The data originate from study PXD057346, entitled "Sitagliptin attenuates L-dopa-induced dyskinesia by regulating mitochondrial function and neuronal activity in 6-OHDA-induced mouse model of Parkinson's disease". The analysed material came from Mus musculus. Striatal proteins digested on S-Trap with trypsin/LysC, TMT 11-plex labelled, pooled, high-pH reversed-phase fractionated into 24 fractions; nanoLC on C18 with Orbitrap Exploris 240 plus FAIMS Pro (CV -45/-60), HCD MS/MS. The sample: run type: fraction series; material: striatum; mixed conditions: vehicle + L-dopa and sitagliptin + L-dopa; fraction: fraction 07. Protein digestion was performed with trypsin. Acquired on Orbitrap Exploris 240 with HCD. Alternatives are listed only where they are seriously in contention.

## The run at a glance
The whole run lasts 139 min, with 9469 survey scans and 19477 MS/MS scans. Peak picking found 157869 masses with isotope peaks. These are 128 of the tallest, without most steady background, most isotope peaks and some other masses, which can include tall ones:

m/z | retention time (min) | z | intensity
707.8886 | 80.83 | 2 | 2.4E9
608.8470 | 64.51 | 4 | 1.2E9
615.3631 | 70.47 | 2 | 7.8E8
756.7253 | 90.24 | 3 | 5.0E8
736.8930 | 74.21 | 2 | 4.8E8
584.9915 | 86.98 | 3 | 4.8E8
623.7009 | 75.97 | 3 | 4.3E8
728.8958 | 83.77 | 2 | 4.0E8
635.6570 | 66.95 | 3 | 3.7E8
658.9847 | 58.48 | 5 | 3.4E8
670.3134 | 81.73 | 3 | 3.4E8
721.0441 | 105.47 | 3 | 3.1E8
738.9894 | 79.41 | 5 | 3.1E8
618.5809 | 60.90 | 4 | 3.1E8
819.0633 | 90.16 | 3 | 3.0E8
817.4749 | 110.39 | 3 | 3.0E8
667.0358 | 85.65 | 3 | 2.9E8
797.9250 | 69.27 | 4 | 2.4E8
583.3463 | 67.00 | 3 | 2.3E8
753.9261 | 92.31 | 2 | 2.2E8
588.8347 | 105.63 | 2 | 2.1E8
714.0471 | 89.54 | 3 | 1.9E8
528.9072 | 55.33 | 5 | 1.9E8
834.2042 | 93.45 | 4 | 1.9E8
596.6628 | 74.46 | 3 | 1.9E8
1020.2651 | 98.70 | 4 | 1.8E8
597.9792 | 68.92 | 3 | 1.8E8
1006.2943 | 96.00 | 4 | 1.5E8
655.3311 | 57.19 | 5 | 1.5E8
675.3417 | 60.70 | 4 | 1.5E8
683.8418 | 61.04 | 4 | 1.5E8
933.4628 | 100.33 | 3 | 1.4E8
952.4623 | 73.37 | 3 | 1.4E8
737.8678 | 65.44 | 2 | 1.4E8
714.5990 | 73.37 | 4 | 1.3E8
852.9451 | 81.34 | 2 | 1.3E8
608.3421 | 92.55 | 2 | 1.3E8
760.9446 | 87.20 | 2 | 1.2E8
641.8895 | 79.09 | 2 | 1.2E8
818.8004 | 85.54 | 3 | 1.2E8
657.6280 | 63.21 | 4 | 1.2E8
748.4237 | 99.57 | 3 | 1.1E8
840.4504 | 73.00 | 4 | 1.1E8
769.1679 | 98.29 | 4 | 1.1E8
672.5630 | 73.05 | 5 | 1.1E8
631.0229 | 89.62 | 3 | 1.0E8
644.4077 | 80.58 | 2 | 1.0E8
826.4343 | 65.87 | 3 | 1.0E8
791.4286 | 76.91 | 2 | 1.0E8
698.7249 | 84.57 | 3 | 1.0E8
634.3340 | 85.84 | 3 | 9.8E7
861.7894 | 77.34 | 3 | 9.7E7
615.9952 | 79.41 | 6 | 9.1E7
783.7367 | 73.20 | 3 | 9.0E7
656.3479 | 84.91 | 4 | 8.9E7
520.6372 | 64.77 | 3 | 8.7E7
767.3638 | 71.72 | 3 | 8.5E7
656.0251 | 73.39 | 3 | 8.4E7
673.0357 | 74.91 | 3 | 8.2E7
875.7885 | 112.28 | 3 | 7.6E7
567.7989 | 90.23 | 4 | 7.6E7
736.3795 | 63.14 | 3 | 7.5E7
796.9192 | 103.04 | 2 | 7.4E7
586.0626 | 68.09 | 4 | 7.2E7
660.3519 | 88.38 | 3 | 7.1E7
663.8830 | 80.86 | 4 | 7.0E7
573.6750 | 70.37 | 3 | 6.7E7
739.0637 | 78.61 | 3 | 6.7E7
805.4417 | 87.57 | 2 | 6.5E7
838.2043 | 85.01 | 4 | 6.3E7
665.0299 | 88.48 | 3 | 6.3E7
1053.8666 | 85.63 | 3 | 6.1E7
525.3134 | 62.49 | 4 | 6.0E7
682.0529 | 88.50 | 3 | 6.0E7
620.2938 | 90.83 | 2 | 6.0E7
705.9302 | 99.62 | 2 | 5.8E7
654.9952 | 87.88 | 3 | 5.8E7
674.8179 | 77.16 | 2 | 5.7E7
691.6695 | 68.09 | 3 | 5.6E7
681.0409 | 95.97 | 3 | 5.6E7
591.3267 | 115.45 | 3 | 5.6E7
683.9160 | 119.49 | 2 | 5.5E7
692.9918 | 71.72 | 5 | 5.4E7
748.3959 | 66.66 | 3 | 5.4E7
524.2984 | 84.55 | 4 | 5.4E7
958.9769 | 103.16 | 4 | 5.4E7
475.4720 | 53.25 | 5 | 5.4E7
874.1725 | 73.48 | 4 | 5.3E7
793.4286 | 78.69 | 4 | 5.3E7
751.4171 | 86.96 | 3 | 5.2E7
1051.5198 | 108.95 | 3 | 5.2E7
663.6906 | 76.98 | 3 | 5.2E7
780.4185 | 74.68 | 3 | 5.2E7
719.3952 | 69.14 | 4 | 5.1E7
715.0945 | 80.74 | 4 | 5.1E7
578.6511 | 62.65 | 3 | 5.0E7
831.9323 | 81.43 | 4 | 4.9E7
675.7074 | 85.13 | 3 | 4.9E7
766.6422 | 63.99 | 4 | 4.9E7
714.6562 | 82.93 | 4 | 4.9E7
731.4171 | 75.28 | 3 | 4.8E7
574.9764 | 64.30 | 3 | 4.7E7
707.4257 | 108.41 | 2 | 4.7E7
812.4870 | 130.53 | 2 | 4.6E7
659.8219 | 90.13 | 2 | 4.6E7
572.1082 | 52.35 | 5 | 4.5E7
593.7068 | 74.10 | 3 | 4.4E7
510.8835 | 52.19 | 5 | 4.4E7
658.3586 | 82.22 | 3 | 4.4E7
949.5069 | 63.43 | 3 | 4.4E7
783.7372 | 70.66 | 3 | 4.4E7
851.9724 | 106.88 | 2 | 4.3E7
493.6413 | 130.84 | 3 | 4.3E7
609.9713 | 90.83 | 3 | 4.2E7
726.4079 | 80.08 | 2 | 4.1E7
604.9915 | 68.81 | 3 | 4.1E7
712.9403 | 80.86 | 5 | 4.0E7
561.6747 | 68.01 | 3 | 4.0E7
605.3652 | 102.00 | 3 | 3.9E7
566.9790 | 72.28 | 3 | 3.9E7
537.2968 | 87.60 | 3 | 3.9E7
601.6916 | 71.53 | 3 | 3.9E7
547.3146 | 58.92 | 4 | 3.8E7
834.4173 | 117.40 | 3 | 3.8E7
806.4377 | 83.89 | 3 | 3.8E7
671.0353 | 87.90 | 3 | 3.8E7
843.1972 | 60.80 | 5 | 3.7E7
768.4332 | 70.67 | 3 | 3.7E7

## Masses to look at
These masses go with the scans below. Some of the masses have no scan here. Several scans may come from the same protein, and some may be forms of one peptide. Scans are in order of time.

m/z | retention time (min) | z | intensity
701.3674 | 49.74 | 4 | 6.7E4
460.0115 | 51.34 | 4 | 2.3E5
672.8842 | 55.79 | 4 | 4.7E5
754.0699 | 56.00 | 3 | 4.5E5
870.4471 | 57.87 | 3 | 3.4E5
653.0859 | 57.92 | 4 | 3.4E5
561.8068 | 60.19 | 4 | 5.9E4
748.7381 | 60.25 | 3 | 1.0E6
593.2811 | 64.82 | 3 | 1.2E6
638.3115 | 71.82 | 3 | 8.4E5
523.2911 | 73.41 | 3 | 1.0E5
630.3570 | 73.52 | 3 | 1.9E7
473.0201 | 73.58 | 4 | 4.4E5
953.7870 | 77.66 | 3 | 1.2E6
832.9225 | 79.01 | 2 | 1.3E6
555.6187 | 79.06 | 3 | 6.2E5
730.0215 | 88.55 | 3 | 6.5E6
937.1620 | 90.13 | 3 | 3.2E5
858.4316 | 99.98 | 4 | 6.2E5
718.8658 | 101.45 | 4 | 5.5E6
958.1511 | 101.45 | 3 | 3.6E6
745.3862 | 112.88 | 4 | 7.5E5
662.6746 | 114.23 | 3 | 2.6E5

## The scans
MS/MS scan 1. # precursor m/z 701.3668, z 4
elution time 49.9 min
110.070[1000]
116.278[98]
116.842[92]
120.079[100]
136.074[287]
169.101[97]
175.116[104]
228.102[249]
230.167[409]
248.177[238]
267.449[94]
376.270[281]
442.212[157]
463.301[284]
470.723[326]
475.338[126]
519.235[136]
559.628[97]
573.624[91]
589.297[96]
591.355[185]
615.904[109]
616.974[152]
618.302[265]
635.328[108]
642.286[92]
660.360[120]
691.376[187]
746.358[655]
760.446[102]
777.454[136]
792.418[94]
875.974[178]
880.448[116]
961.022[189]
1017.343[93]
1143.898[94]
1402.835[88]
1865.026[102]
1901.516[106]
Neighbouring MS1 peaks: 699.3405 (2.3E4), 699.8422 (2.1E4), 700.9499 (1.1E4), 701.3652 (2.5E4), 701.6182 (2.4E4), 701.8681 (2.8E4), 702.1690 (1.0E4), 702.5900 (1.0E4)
Candidate: (+229.16)-C(+57.02)EVQHGIDDSSDAVEVK(+229.16)VK(+229.16)
Confidence in the match: almost certain, 99%
Also possible: nothing close
From: Brevican core protein (Bcan, Q61361)
Identified fragments: y1 376.270, y2 475.338, y7(2+) 615.904, y10(2+) 760.446, b2 519.235, b3 618.302, b4 746.358, b5(2+) 442.212, b6(2+) 470.723, b9(2+) 642.286, imm. H 110.070, intact tag 230.167

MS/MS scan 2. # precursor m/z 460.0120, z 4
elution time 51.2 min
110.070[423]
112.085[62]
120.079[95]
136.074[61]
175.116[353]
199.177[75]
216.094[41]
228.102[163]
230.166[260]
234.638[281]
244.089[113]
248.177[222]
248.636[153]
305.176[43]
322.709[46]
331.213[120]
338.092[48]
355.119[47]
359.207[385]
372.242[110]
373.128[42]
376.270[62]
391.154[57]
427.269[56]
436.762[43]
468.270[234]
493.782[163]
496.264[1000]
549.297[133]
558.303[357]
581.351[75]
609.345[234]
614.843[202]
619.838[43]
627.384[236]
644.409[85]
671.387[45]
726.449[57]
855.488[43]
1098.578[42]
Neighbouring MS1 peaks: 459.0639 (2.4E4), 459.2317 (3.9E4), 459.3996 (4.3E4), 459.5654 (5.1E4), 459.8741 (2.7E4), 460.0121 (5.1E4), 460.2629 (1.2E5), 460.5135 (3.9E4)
Candidate: (+229.16)-EHLIENEVSILRR
Confidence in the match: almost certain, 99%
Also possible: nothing close
From: Serine/threonine-protein kinase DCLK2 (Dclk2, Q6PGN3)
Identified fragments: y1 175.116, y5 644.409, y5(2+) 322.709, y6(2+) 372.242, y7(2+) 436.762, y8(2+) 493.782, y9(2+) 558.303, y10(2+) 614.843, y11(2+) 671.387, b1 359.207, b2 496.264, b2(2+) 248.636, b3 609.345, b3(2+) 305.176, y3-17 427.269, y5-17 627.384, y6-17 726.449, y7-17 855.488, y9-17 1098.578, y9-18(2+) 549.297, a1 331.213, a2 468.270, a3 581.351, internal EN-28 216.094, internal EN 244.089, internal ENE-18 355.119, internal ENE 373.128, imm. H 110.070, imm. R-17 112.085, intact tag 230.166

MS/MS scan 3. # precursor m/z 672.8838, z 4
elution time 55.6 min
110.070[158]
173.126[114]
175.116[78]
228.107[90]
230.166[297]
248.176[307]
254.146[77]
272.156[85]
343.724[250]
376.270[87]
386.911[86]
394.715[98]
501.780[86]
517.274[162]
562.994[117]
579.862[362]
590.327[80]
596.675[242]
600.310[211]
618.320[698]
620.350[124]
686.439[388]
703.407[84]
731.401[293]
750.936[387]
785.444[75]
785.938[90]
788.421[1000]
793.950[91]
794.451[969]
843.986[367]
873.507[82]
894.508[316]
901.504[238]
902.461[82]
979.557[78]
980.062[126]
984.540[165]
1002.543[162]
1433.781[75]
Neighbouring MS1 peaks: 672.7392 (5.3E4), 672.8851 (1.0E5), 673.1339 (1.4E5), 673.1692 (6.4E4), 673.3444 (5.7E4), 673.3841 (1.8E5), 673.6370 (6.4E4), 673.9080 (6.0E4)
Candidate: (+229.16)-EGTTLGLTVSGGIDK(+229.16)DGK(+229.16)PR
Confidence in the match: almost certain, 99%
Also possible: nothing close
From: Glutamate receptor-interacting protein 1 (Grip1, Q925T6)
Identified fragments: y1 175.116, y4 686.439, y4(2+) 343.724, y6(2+) 579.862, y6(3+) 386.911, y10(2+) 750.936, y11(2+) 794.451, y12(2+) 843.986, y12(3+) 562.994, y13(2+) 894.508, y13(3+) 596.675, y15(2+) 979.557, b3 517.274, b4 618.320, b5 731.401, b6 788.421, b7 901.504, b8 1002.543, y11-18(2+) 785.444, y11-17(2+) 785.938, b4-18 600.310, b8-18 984.540, a4 590.327, a5 703.407, a7 873.507, internal TLG-18 254.146, internal TLG 272.156, intact tag 230.166, y15(2+) 13C 980.062

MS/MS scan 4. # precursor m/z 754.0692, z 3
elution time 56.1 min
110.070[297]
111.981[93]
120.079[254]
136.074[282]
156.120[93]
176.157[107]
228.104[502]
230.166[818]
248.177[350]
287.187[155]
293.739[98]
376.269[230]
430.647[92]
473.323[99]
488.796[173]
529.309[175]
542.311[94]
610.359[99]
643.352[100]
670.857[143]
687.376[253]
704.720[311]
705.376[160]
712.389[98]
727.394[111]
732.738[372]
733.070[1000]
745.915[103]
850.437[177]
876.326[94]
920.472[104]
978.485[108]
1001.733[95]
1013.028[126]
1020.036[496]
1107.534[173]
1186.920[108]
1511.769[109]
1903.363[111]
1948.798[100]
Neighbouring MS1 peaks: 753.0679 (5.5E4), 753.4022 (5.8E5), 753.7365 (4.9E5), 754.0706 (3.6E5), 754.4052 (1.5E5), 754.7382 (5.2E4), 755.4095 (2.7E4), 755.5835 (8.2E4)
Candidate: (+229.16)-GIEGTYQELC(+57.02)M(+15.99)K(+229.16)K(+229.16)
Confidence in the match: almost certain, 99%
Also possible: nothing close
From: Long-chain-fatty-acid--CoA ligase 6 (Acsl6, Q91WC3)
Identified fragments: y1 376.269, b1 287.187, b3 529.309, b5 687.376, b6 850.437, b7 978.485, b8 1107.534, p-64(3+) 732.738, imm. Y 136.074, intact tag 230.166

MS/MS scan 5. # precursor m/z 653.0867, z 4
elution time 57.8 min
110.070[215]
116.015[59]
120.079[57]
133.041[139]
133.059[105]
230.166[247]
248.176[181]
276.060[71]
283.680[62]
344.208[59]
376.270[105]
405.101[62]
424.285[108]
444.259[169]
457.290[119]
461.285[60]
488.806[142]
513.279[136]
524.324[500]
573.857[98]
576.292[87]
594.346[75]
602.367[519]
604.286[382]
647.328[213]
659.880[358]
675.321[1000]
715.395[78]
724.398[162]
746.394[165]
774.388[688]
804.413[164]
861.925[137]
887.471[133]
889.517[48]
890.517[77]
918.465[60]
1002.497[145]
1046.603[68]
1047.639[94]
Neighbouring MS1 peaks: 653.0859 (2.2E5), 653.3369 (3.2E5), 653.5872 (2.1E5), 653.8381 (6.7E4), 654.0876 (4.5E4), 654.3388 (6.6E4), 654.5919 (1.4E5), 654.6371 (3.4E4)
Candidate: (+229.16)-VDC(+57.02)AVLDC(+57.02)EDGVAENK(+229.16)K(+229.16)
Confidence in the match: almost certain, 99%
Also possible: nothing close
From: Citramalyl-CoA lyase, mitochondrial (Clybl, Q8R4N0)
Identified fragments: y1 376.270, y3(2+) 424.285, y4(2+) 488.806, y5 1047.639, y5(2+) 524.324, y6(2+) 573.857, y7(2+) 602.367, y8(2+) 659.880, y9(2+) 724.398, y10(2+) 804.413, y11(2+) 861.925, y12(2+) 918.465, b2 444.259, b3 604.286, b4 675.321, b5 774.388, b6 887.471, b7 1002.497, y9-18(2+) 715.395, a3 576.292, a4 647.328, a5 746.394, internal DC(+57.02) 276.060, internal DC(+57.02)E 405.101, imm. C(cam) 133.041, intact tag 230.166

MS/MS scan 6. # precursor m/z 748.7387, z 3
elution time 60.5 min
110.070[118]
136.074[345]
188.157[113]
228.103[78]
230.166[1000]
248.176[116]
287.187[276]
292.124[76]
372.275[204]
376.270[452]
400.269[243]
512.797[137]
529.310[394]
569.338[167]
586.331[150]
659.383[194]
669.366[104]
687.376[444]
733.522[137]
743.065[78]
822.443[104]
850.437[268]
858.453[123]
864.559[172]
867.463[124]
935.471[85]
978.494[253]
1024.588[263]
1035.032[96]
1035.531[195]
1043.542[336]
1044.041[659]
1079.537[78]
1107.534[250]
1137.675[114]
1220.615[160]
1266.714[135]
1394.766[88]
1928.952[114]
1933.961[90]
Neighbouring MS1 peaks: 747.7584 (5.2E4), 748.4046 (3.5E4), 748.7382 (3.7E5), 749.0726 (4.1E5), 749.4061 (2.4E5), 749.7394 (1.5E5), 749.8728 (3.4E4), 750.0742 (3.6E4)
Compared with scan 4, this peptide measures about 15.99 Da lighter. Recurring here: that scan's b1, b3, b5, b6, b7, b8 and y1.
Candidate: (+229.16)-GIEGTYQELC(+57.02)MK(+229.16)K(+229.16)
Confidence in the match: almost certain, 99%
Also possible: nothing close
From: Long-chain-fatty-acid--CoA ligase 6 (Acsl6, Q91WC3)
Identified fragments: y1 376.270, y2 733.522, y3 864.559, y4 1024.588, y4(2+) 512.797, y5 1137.675, y5(2+) 569.338, y6 1266.714, y7 1394.766, y10(2+) 858.453, b1 287.187, b2 400.269, b3 529.310, b4 586.331, b5 687.376, b6 850.437, b7 978.494, b8 1107.534, b9 1220.615, b5-18 669.366, a2 372.275, a5 659.383, a6 822.443, a8 1079.537, p-17(3+) 743.065, internal YQ 292.124, imm. Y 136.074, intact tag 230.166

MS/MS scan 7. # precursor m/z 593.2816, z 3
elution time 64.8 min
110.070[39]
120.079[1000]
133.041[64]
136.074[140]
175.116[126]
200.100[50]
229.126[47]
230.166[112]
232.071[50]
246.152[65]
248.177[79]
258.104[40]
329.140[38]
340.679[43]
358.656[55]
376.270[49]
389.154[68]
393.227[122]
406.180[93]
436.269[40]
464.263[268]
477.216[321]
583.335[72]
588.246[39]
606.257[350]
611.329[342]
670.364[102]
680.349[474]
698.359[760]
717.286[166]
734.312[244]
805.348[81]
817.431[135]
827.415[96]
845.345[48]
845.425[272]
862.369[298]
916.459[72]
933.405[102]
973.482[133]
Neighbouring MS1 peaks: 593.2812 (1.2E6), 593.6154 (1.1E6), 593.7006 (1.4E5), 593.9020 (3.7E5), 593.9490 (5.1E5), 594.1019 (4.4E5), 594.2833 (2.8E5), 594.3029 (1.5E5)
Candidate: (+229.16)-YAFSFAGAQEAC(+57.02)AR
Confidence in the match: almost certain, 99%
Also possible: nothing close
From: Brevican core protein (Bcan, Q61361)
Identified fragments: y1 175.116, y2 246.152, y3 406.180, y4 477.216, y5 606.257, y6 734.312, y7 805.348, y8 862.369, y9 933.405, b1 393.227, b2 464.263, b3 611.329, b4 698.359, b5 845.425, b6 916.459, b7 973.482, y2-17 229.126, y3-17 389.154, y5-18 588.246, y6-17 717.286, y6-18(2+) 358.656, y8-17 845.345, b4-18 680.349, b5-18 827.415, a2 436.269, a3 583.335, a4 670.364, a5 817.431, internal AQ 200.100, internal AC(+57.02) 232.071, internal QE 258.104, internal AQE 329.140, imm. F 120.079, imm. C(cam) 133.041, imm. Y 136.074, intact tag 230.166

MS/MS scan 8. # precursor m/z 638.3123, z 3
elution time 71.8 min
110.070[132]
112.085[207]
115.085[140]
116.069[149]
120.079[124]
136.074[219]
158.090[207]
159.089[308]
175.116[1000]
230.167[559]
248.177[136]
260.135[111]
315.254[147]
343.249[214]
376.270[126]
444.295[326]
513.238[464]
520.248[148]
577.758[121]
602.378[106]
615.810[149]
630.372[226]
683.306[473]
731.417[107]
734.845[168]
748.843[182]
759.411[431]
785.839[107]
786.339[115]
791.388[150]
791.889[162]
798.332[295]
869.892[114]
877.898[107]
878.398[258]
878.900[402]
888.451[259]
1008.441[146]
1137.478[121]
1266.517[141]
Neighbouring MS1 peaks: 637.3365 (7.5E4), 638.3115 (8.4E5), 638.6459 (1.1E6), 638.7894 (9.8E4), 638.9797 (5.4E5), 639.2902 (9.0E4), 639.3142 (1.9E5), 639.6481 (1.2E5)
Candidate: (+229.16)-LTWEEARDYCLER
Confidence in the match: almost certain, 99%
Also possible: nothing close
From: Brevican core protein (Bcan, Q61361)
Identified fragments: y1 175.116, y4 520.248, y5 683.306, y6 798.332, y8(2+) 513.238, y9(2+) 577.758, y12(2+) 785.839, b1 343.249, b2 444.295, b3 630.372, b4 759.411, b5 888.451, b8(2+) 615.810, b10(2+) 748.843, y1-17 158.090, y8-17 1008.441, y9-17 1137.478, y10-17 1266.517, a1 315.254, a3 602.378, a4 731.417, imm. R-17 112.085, imm. Y 136.074, imm. W 159.089, intact tag 230.167, y12(2+) 13C 786.339

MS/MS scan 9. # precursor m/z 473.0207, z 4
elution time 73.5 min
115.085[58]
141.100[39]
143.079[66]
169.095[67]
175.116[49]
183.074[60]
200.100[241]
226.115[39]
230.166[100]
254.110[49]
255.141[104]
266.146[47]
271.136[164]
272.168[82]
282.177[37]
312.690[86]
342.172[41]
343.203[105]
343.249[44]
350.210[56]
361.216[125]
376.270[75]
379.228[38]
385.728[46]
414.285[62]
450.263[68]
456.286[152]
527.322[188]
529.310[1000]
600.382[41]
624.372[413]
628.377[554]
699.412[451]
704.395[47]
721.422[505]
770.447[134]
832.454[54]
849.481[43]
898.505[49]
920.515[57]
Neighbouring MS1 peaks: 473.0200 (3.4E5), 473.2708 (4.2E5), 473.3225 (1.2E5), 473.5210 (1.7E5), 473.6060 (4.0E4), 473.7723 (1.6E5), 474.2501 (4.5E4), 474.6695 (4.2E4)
Candidate: (+229.16)-LADVAAQAAQPPALAPR
Confidence in the match: almost certain, 99%
Also possible: nothing close
From: Isoform 3 of Elongation factor 1-delta (Eef1d, P57776-3) (or a close relative)
Identified fragments: y1 175.116, y2 272.168, y3 343.203, y4 456.286, y5 527.322, y6 624.372, y6(2+) 312.690, y7 721.422, y7(2+) 361.216, y8 849.481, y9 920.515, b1 343.249, b2 414.285, b3 529.310, b4 628.377, b5 699.412, b6 770.447, b7 898.505, y2-17 255.141, y7-17 704.395, y8-17 832.454, a4 600.382, internal AA-28 115.085, internal PA-28 141.100, internal AA 143.079, internal PA 169.095, internal AQ 200.100, internal QP 226.115, internal PPA 266.146, internal AAQ 271.136, internal PAL 282.177, internal AAQA 342.172, internal PPAL 379.228, internal PPALA 450.263, intact tag 230.166

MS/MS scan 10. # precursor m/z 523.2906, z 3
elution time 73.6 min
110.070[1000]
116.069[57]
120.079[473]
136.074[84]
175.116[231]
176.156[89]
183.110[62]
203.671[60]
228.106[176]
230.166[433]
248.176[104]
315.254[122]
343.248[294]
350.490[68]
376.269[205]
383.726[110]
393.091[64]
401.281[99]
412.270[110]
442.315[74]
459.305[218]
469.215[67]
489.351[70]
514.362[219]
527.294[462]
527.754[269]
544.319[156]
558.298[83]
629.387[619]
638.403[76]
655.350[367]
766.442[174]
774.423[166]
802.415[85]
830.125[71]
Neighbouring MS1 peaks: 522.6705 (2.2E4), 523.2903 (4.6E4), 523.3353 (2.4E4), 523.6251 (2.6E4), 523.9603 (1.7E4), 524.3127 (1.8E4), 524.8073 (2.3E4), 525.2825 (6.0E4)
Candidate: (+229.16)-LS(-18.01)DQFHDILIR
Confidence in the match: more likely than not, 75%
Also possible: (+229.16)-LSD(-18.01)QFHDILIR [less likely, 15%]
From: Programmed cell death protein 6 (Pdcd6, P12815)
Identified fragments for the first candidate: y1 175.116, y3 401.281, y4 514.362, y5 629.387, y6 766.442, y6(2+) 383.726, b1 343.248, b2 412.270, b3 527.294, b4 655.350, b5 802.415, b7(2+) 527.754, a1 315.254, a5 774.423, imm. H 110.070, imm. F 120.079, intact tag 230.166

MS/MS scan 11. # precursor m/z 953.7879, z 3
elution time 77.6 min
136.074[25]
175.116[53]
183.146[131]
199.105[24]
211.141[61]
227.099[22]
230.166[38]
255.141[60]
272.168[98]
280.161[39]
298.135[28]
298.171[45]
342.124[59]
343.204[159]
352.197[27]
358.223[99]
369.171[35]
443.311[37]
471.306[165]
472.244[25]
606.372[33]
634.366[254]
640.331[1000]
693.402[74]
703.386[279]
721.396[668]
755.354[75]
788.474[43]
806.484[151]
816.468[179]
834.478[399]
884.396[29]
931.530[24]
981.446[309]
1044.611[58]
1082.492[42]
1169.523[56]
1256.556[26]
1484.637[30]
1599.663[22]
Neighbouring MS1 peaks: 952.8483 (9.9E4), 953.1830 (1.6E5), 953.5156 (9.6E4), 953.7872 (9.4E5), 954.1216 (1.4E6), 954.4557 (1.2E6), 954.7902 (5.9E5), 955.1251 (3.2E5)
Candidate: (+229.16)-GAIYSIPISEDGGGGSSTPEDPAEAPR
Confidence in the match: almost certain, 99%
Also possible: nothing close
From: Brevican core protein (Bcan, Q61361)
Identified fragments: y1 175.116, y2 272.168, y3 343.204, y4 472.244, y6 640.331, y7 755.354, y8 884.396, y9 981.446, y10 1082.492, y11 1169.523, y12 1256.556, y16 1484.637, y17 1599.663, b2 358.223, b3 471.306, b4 634.366, b5 721.396, b6 834.478, b7 931.530, b8 1044.611, y2-17 255.141, b5-18 703.386, b6-18 816.468, a3 443.311, a4 606.372, a5 693.402, a6 806.484, internal IP-28 183.146, internal TP 199.105, internal IP 211.141, internal PE 227.099, internal SIP-18 280.161, internal PAE 298.135, internal SIP 298.171, internal PED 342.124, internal PAEA 369.171, imm. Y 136.074, intact tag 230.166

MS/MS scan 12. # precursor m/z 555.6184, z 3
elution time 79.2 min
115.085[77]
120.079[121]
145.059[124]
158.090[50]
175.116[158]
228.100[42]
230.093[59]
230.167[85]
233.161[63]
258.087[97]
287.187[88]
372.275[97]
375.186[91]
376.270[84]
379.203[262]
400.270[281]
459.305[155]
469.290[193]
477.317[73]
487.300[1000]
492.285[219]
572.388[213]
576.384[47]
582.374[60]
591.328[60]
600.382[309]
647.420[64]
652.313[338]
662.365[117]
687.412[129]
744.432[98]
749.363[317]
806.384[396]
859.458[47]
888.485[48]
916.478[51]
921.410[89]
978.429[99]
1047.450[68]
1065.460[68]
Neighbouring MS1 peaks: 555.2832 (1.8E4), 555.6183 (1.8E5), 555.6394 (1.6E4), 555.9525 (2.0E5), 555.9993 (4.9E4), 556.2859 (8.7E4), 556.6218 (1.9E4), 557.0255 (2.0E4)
Candidate: (+229.16)-GLSISGN(+0.98)GPC(+57.02)LGFR
Confidence in the match: almost certain, 99%
Also possible: nothing close
From: Long-chain-fatty-acid--CoA ligase 6 (Acsl6, Q91WC3)
Identified fragments: y1 175.116, y3 379.203, y4 492.285, y5 652.313, y6 749.363, y6(2+) 375.186, y7 806.384, y8 921.410, y9 978.429, y10 1065.460, b1 287.187, b2 400.270, b3 487.300, b4 600.382, b5 687.412, b6 744.432, b7 859.458, b8 916.478, y1-17 158.090, y10-18 1047.450, b3-18 469.290, b4-18 582.374, a2 372.275, a3 459.305, a4 572.388, a8 888.485, internal SG 145.059, internal PC(+57.02)-28 230.093, internal PC(+57.02) 258.087, imm. F 120.079, intact tag 230.167

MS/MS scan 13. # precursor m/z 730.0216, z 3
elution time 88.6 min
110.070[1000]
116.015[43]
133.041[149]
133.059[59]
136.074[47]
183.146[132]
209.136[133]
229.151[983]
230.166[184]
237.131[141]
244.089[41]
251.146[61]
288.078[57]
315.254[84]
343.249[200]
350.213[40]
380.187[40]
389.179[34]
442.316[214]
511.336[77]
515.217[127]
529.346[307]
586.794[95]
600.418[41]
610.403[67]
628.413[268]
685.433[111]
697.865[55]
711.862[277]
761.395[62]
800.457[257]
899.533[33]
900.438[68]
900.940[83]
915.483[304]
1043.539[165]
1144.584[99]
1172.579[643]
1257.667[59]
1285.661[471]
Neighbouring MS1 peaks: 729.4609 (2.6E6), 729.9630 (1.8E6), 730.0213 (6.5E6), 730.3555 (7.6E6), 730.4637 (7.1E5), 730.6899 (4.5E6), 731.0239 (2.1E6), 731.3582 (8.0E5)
Candidate: (+229.16)-IVSVGDDQEIHVYDC(+57.02)PI
Confidence in the match: almost certain, 99%
Also possible: nothing close
From: Superkiller complex protein 8 (Skic8, Q9ERF3)
Identified fragments: y2 229.151, y3 389.179, b1 343.249, b2 442.316, b3 529.346, b4 628.413, b5 685.433, b6 800.457, b7 915.483, b8 1043.539, b9 1172.579, b10 1285.661, b11(2+) 711.862, b12(2+) 761.395, b14(2+) 900.438, b3-18 511.336, b4-18 610.403, a1 315.254, a4 600.418, a9 1144.584, a10 1257.667, internal HV-28 209.136, internal HV 237.131, internal DQ 244.089, internal IH 251.146, internal GDD 288.078, internal IHV 350.213, internal EIH 380.187, internal HVYD 515.217, imm. H 110.070, imm. C(cam) 133.041, imm. Y 136.074, intact tag 230.166, b14(2+) 13C 900.940

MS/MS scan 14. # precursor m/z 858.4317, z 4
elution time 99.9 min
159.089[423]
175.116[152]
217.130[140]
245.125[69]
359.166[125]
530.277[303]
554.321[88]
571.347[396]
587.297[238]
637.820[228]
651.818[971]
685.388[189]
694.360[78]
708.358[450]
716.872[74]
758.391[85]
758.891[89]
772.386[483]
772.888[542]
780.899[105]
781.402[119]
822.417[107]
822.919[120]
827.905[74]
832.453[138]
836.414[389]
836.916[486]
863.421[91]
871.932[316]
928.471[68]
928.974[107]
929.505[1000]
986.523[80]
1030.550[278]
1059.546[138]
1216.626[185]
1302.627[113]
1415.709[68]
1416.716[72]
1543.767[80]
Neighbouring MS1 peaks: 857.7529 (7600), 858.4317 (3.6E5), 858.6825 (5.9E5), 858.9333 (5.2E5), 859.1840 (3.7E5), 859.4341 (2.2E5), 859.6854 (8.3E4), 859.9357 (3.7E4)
Candidate: (+229.16)-DRSGVISDNELQQALSNGTWTPFNPVTVR
Confidence in the match: almost certain, 99%
Also possible: nothing close
From: Programmed cell death protein 6 (Pdcd6, P12815)
Identified fragments: y1 175.116, y5 571.347, y6 685.388, y7 832.453, y8 929.505, y9 1030.550, y10 1216.626, b8 1059.546, b8(2+) 530.277, b9(2+) 587.297, b10 1302.627, b10(2+) 651.818, b11 1415.709, b11(2+) 708.358, b12 1543.767, b12(2+) 772.386, b13(2+) 836.414, b14(2+) 871.932, b15(2+) 928.471, y5-17 554.321, b13-17(2+) 827.905, b14-17(2+) 863.421, internal PF-28 217.130, internal PF 245.125, internal PFN 359.166, imm. W 159.089, b12(2+) 13C 772.888, b13(2+) 13C 836.916, b15(2+) 13C 928.974, b11 13C 1416.716

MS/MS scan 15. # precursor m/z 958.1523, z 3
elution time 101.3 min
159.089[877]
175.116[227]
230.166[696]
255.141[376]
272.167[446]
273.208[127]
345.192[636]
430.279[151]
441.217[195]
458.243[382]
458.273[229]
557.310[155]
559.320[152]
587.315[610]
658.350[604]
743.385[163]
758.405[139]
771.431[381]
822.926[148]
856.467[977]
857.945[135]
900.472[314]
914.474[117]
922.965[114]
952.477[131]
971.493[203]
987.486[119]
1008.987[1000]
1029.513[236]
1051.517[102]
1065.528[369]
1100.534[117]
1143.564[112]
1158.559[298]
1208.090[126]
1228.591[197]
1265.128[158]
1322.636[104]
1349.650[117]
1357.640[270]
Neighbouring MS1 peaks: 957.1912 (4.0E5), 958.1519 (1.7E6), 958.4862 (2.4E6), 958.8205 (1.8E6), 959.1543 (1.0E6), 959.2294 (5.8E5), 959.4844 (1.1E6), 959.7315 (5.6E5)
Candidate: (+229.16)-DLEALEEEK(+229.16)EQEDLWVWPR
Confidence in the match: almost certain, 99%
Also possible: nothing close
From: Brevican core protein (Bcan, Q61361)
Identified fragments: y1 175.116, y2 272.167, y3 458.243, y4 557.310, y5 743.385, y6 856.467, y7 971.493, y8 1100.534, y9 1228.591, y10 1357.640, y11(2+) 857.945, y16(2+) 1143.564, y17(2+) 1208.090, b1 345.192, b2 458.273, b3 587.315, b4 658.350, b5 771.431, b6 900.472, b7 1029.513, b8 1158.559, b9(2+) 758.405, b10(2+) 822.926, b13(2+) 1008.987, b14(2+) 1065.528, y2-17 255.141, y3-17 441.217, a2 430.279, a3 559.320, p-17(3+) 952.477, imm. W 159.089, intact tag 230.166

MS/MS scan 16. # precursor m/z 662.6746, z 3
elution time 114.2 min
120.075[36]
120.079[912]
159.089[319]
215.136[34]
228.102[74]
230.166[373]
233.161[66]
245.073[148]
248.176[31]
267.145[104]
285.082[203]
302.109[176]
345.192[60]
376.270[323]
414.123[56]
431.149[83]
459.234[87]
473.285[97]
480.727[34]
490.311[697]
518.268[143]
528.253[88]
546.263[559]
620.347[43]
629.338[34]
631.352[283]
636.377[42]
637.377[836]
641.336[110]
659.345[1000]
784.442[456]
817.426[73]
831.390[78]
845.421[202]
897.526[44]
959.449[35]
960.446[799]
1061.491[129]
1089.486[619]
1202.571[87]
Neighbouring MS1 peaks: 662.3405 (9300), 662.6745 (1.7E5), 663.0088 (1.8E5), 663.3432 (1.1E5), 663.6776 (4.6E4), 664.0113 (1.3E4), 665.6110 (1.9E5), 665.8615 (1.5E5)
Candidate: (+229.16)-N(+0.98)NSIWDELFFNK(+229.16)
Confidence in the match: highly likely, 95%
Also possible: nothing close
From: Long-chain-fatty-acid--CoA ligase 6 (Acsl6, Q91WC3)
Identified fragments: y1 376.270, y2 490.311, y3 637.377, y4 784.442, y5 897.526, b1 345.192, b2 459.234, b3 546.263, b4 659.345, b5 845.421, b6 960.446, b7 1089.486, b8 1202.571, y2-17 473.285, y3-17 620.347, b3-18 528.253, b4-18 641.336, a3 518.268, a4 631.352, a5 817.426, a7 1061.491, internal DE 245.073, internal WD 302.109, internal WDE 431.149, imm. F 120.079, imm. W 159.089, intact tag 230.166

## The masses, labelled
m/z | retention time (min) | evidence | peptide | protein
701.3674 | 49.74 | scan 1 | (+229.16)-C(+57.02)EVQHGIDDSSDAVEVK(+229.16)VK(+229.16) | Bcan
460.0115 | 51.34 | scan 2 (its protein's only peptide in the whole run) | (+229.16)-EHLIENEVSILRR | Dclk2 (rests on one peptide)
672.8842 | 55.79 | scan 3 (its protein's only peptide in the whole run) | (+229.16)-EGTTLGLTVSGGIDK(+229.16)DGK(+229.16)PR | Grip1 (rests on one peptide)
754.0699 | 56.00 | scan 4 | (+229.16)-GIEGTYQELC(+57.02)M(+15.99)K(+229.16)K(+229.16) | Acsl6
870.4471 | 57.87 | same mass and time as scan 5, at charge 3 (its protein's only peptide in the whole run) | (+229.16)-VDC(+57.02)AVLDC(+57.02)EDGVAENK(+229.16)K(+229.16) | Clybl (rests on one peptide)
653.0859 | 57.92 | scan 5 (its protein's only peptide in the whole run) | (+229.16)-VDC(+57.02)AVLDC(+57.02)EDGVAENK(+229.16)K(+229.16) | Clybl (rests on one peptide)
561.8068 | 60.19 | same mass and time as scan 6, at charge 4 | (+229.16)-GIEGTYQELC(+57.02)MK(+229.16)K(+229.16) | Acsl6
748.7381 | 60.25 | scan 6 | (+229.16)-GIEGTYQELC(+57.02)MK(+229.16)K(+229.16) | Acsl6
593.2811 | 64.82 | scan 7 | (+229.16)-YAFSFAGAQEAC(+57.02)AR | Bcan
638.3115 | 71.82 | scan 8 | (+229.16)-LTWEEARDYCLER | Bcan
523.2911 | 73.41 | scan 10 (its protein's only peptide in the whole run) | (+229.16)-LS(-18.01)DQFHDILIR (site uncertain) | Pdcd6 (rests on one peptide)
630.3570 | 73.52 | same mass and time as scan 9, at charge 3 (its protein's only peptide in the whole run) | (+229.16)-LADVAAQAAQPPALAPR | Eef1d (or a close relative) (rests on one peptide)
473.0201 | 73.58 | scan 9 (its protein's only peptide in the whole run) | (+229.16)-LADVAAQAAQPPALAPR | Eef1d (or a close relative) (rests on one peptide)
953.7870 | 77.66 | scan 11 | (+229.16)-GAIYSIPISEDGGGGSSTPEDPAEAPR | Bcan
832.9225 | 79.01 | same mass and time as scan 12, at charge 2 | (+229.16)-GLSISGN(+0.98)GPC(+57.02)LGFR | Acsl6
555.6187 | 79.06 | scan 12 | (+229.16)-GLSISGN(+0.98)GPC(+57.02)LGFR | Acsl6
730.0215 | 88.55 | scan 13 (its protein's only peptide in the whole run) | (+229.16)-IVSVGDDQEIHVYDC(+57.02)PI | Skic8 (rests on one peptide)
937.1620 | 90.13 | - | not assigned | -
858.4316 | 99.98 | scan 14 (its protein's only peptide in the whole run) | (+229.16)-DRSGVISDNELQQALSNGTWTPFNPVTVR | Pdcd6 (rests on one peptide)
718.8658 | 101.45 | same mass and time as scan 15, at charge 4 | (+229.16)-DLEALEEEK(+229.16)EQEDLWVWPR | Bcan
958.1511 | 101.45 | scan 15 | (+229.16)-DLEALEEEK(+229.16)EQEDLWVWPR | Bcan
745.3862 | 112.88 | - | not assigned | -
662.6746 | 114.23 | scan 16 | (+229.16)-N(+0.98)NSIWDELFFNK(+229.16) | Acsl6

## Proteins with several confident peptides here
- Scans 1, 7, 8, 11 and 15: 5 peptides of Brevican core protein (Bcan, Q61361). These scans cover residues 136-154, 167-180, 267-279, 398-424 and 456-474 of its 883 residues.
- Scans 4, 6, 12 and 16: 3 peptides of Long-chain-fatty-acid--CoA ligase 6 (Acsl6, Q91WC3). These scans cover residues 99-112, 408-419 and 616-628 of its 697 residues.
- Scans 10 and 14: 2 peptides of Programmed cell death protein 6 (Pdcd6, P12815). These scans cover residues 38-66 and 126-136 of its 191 residues.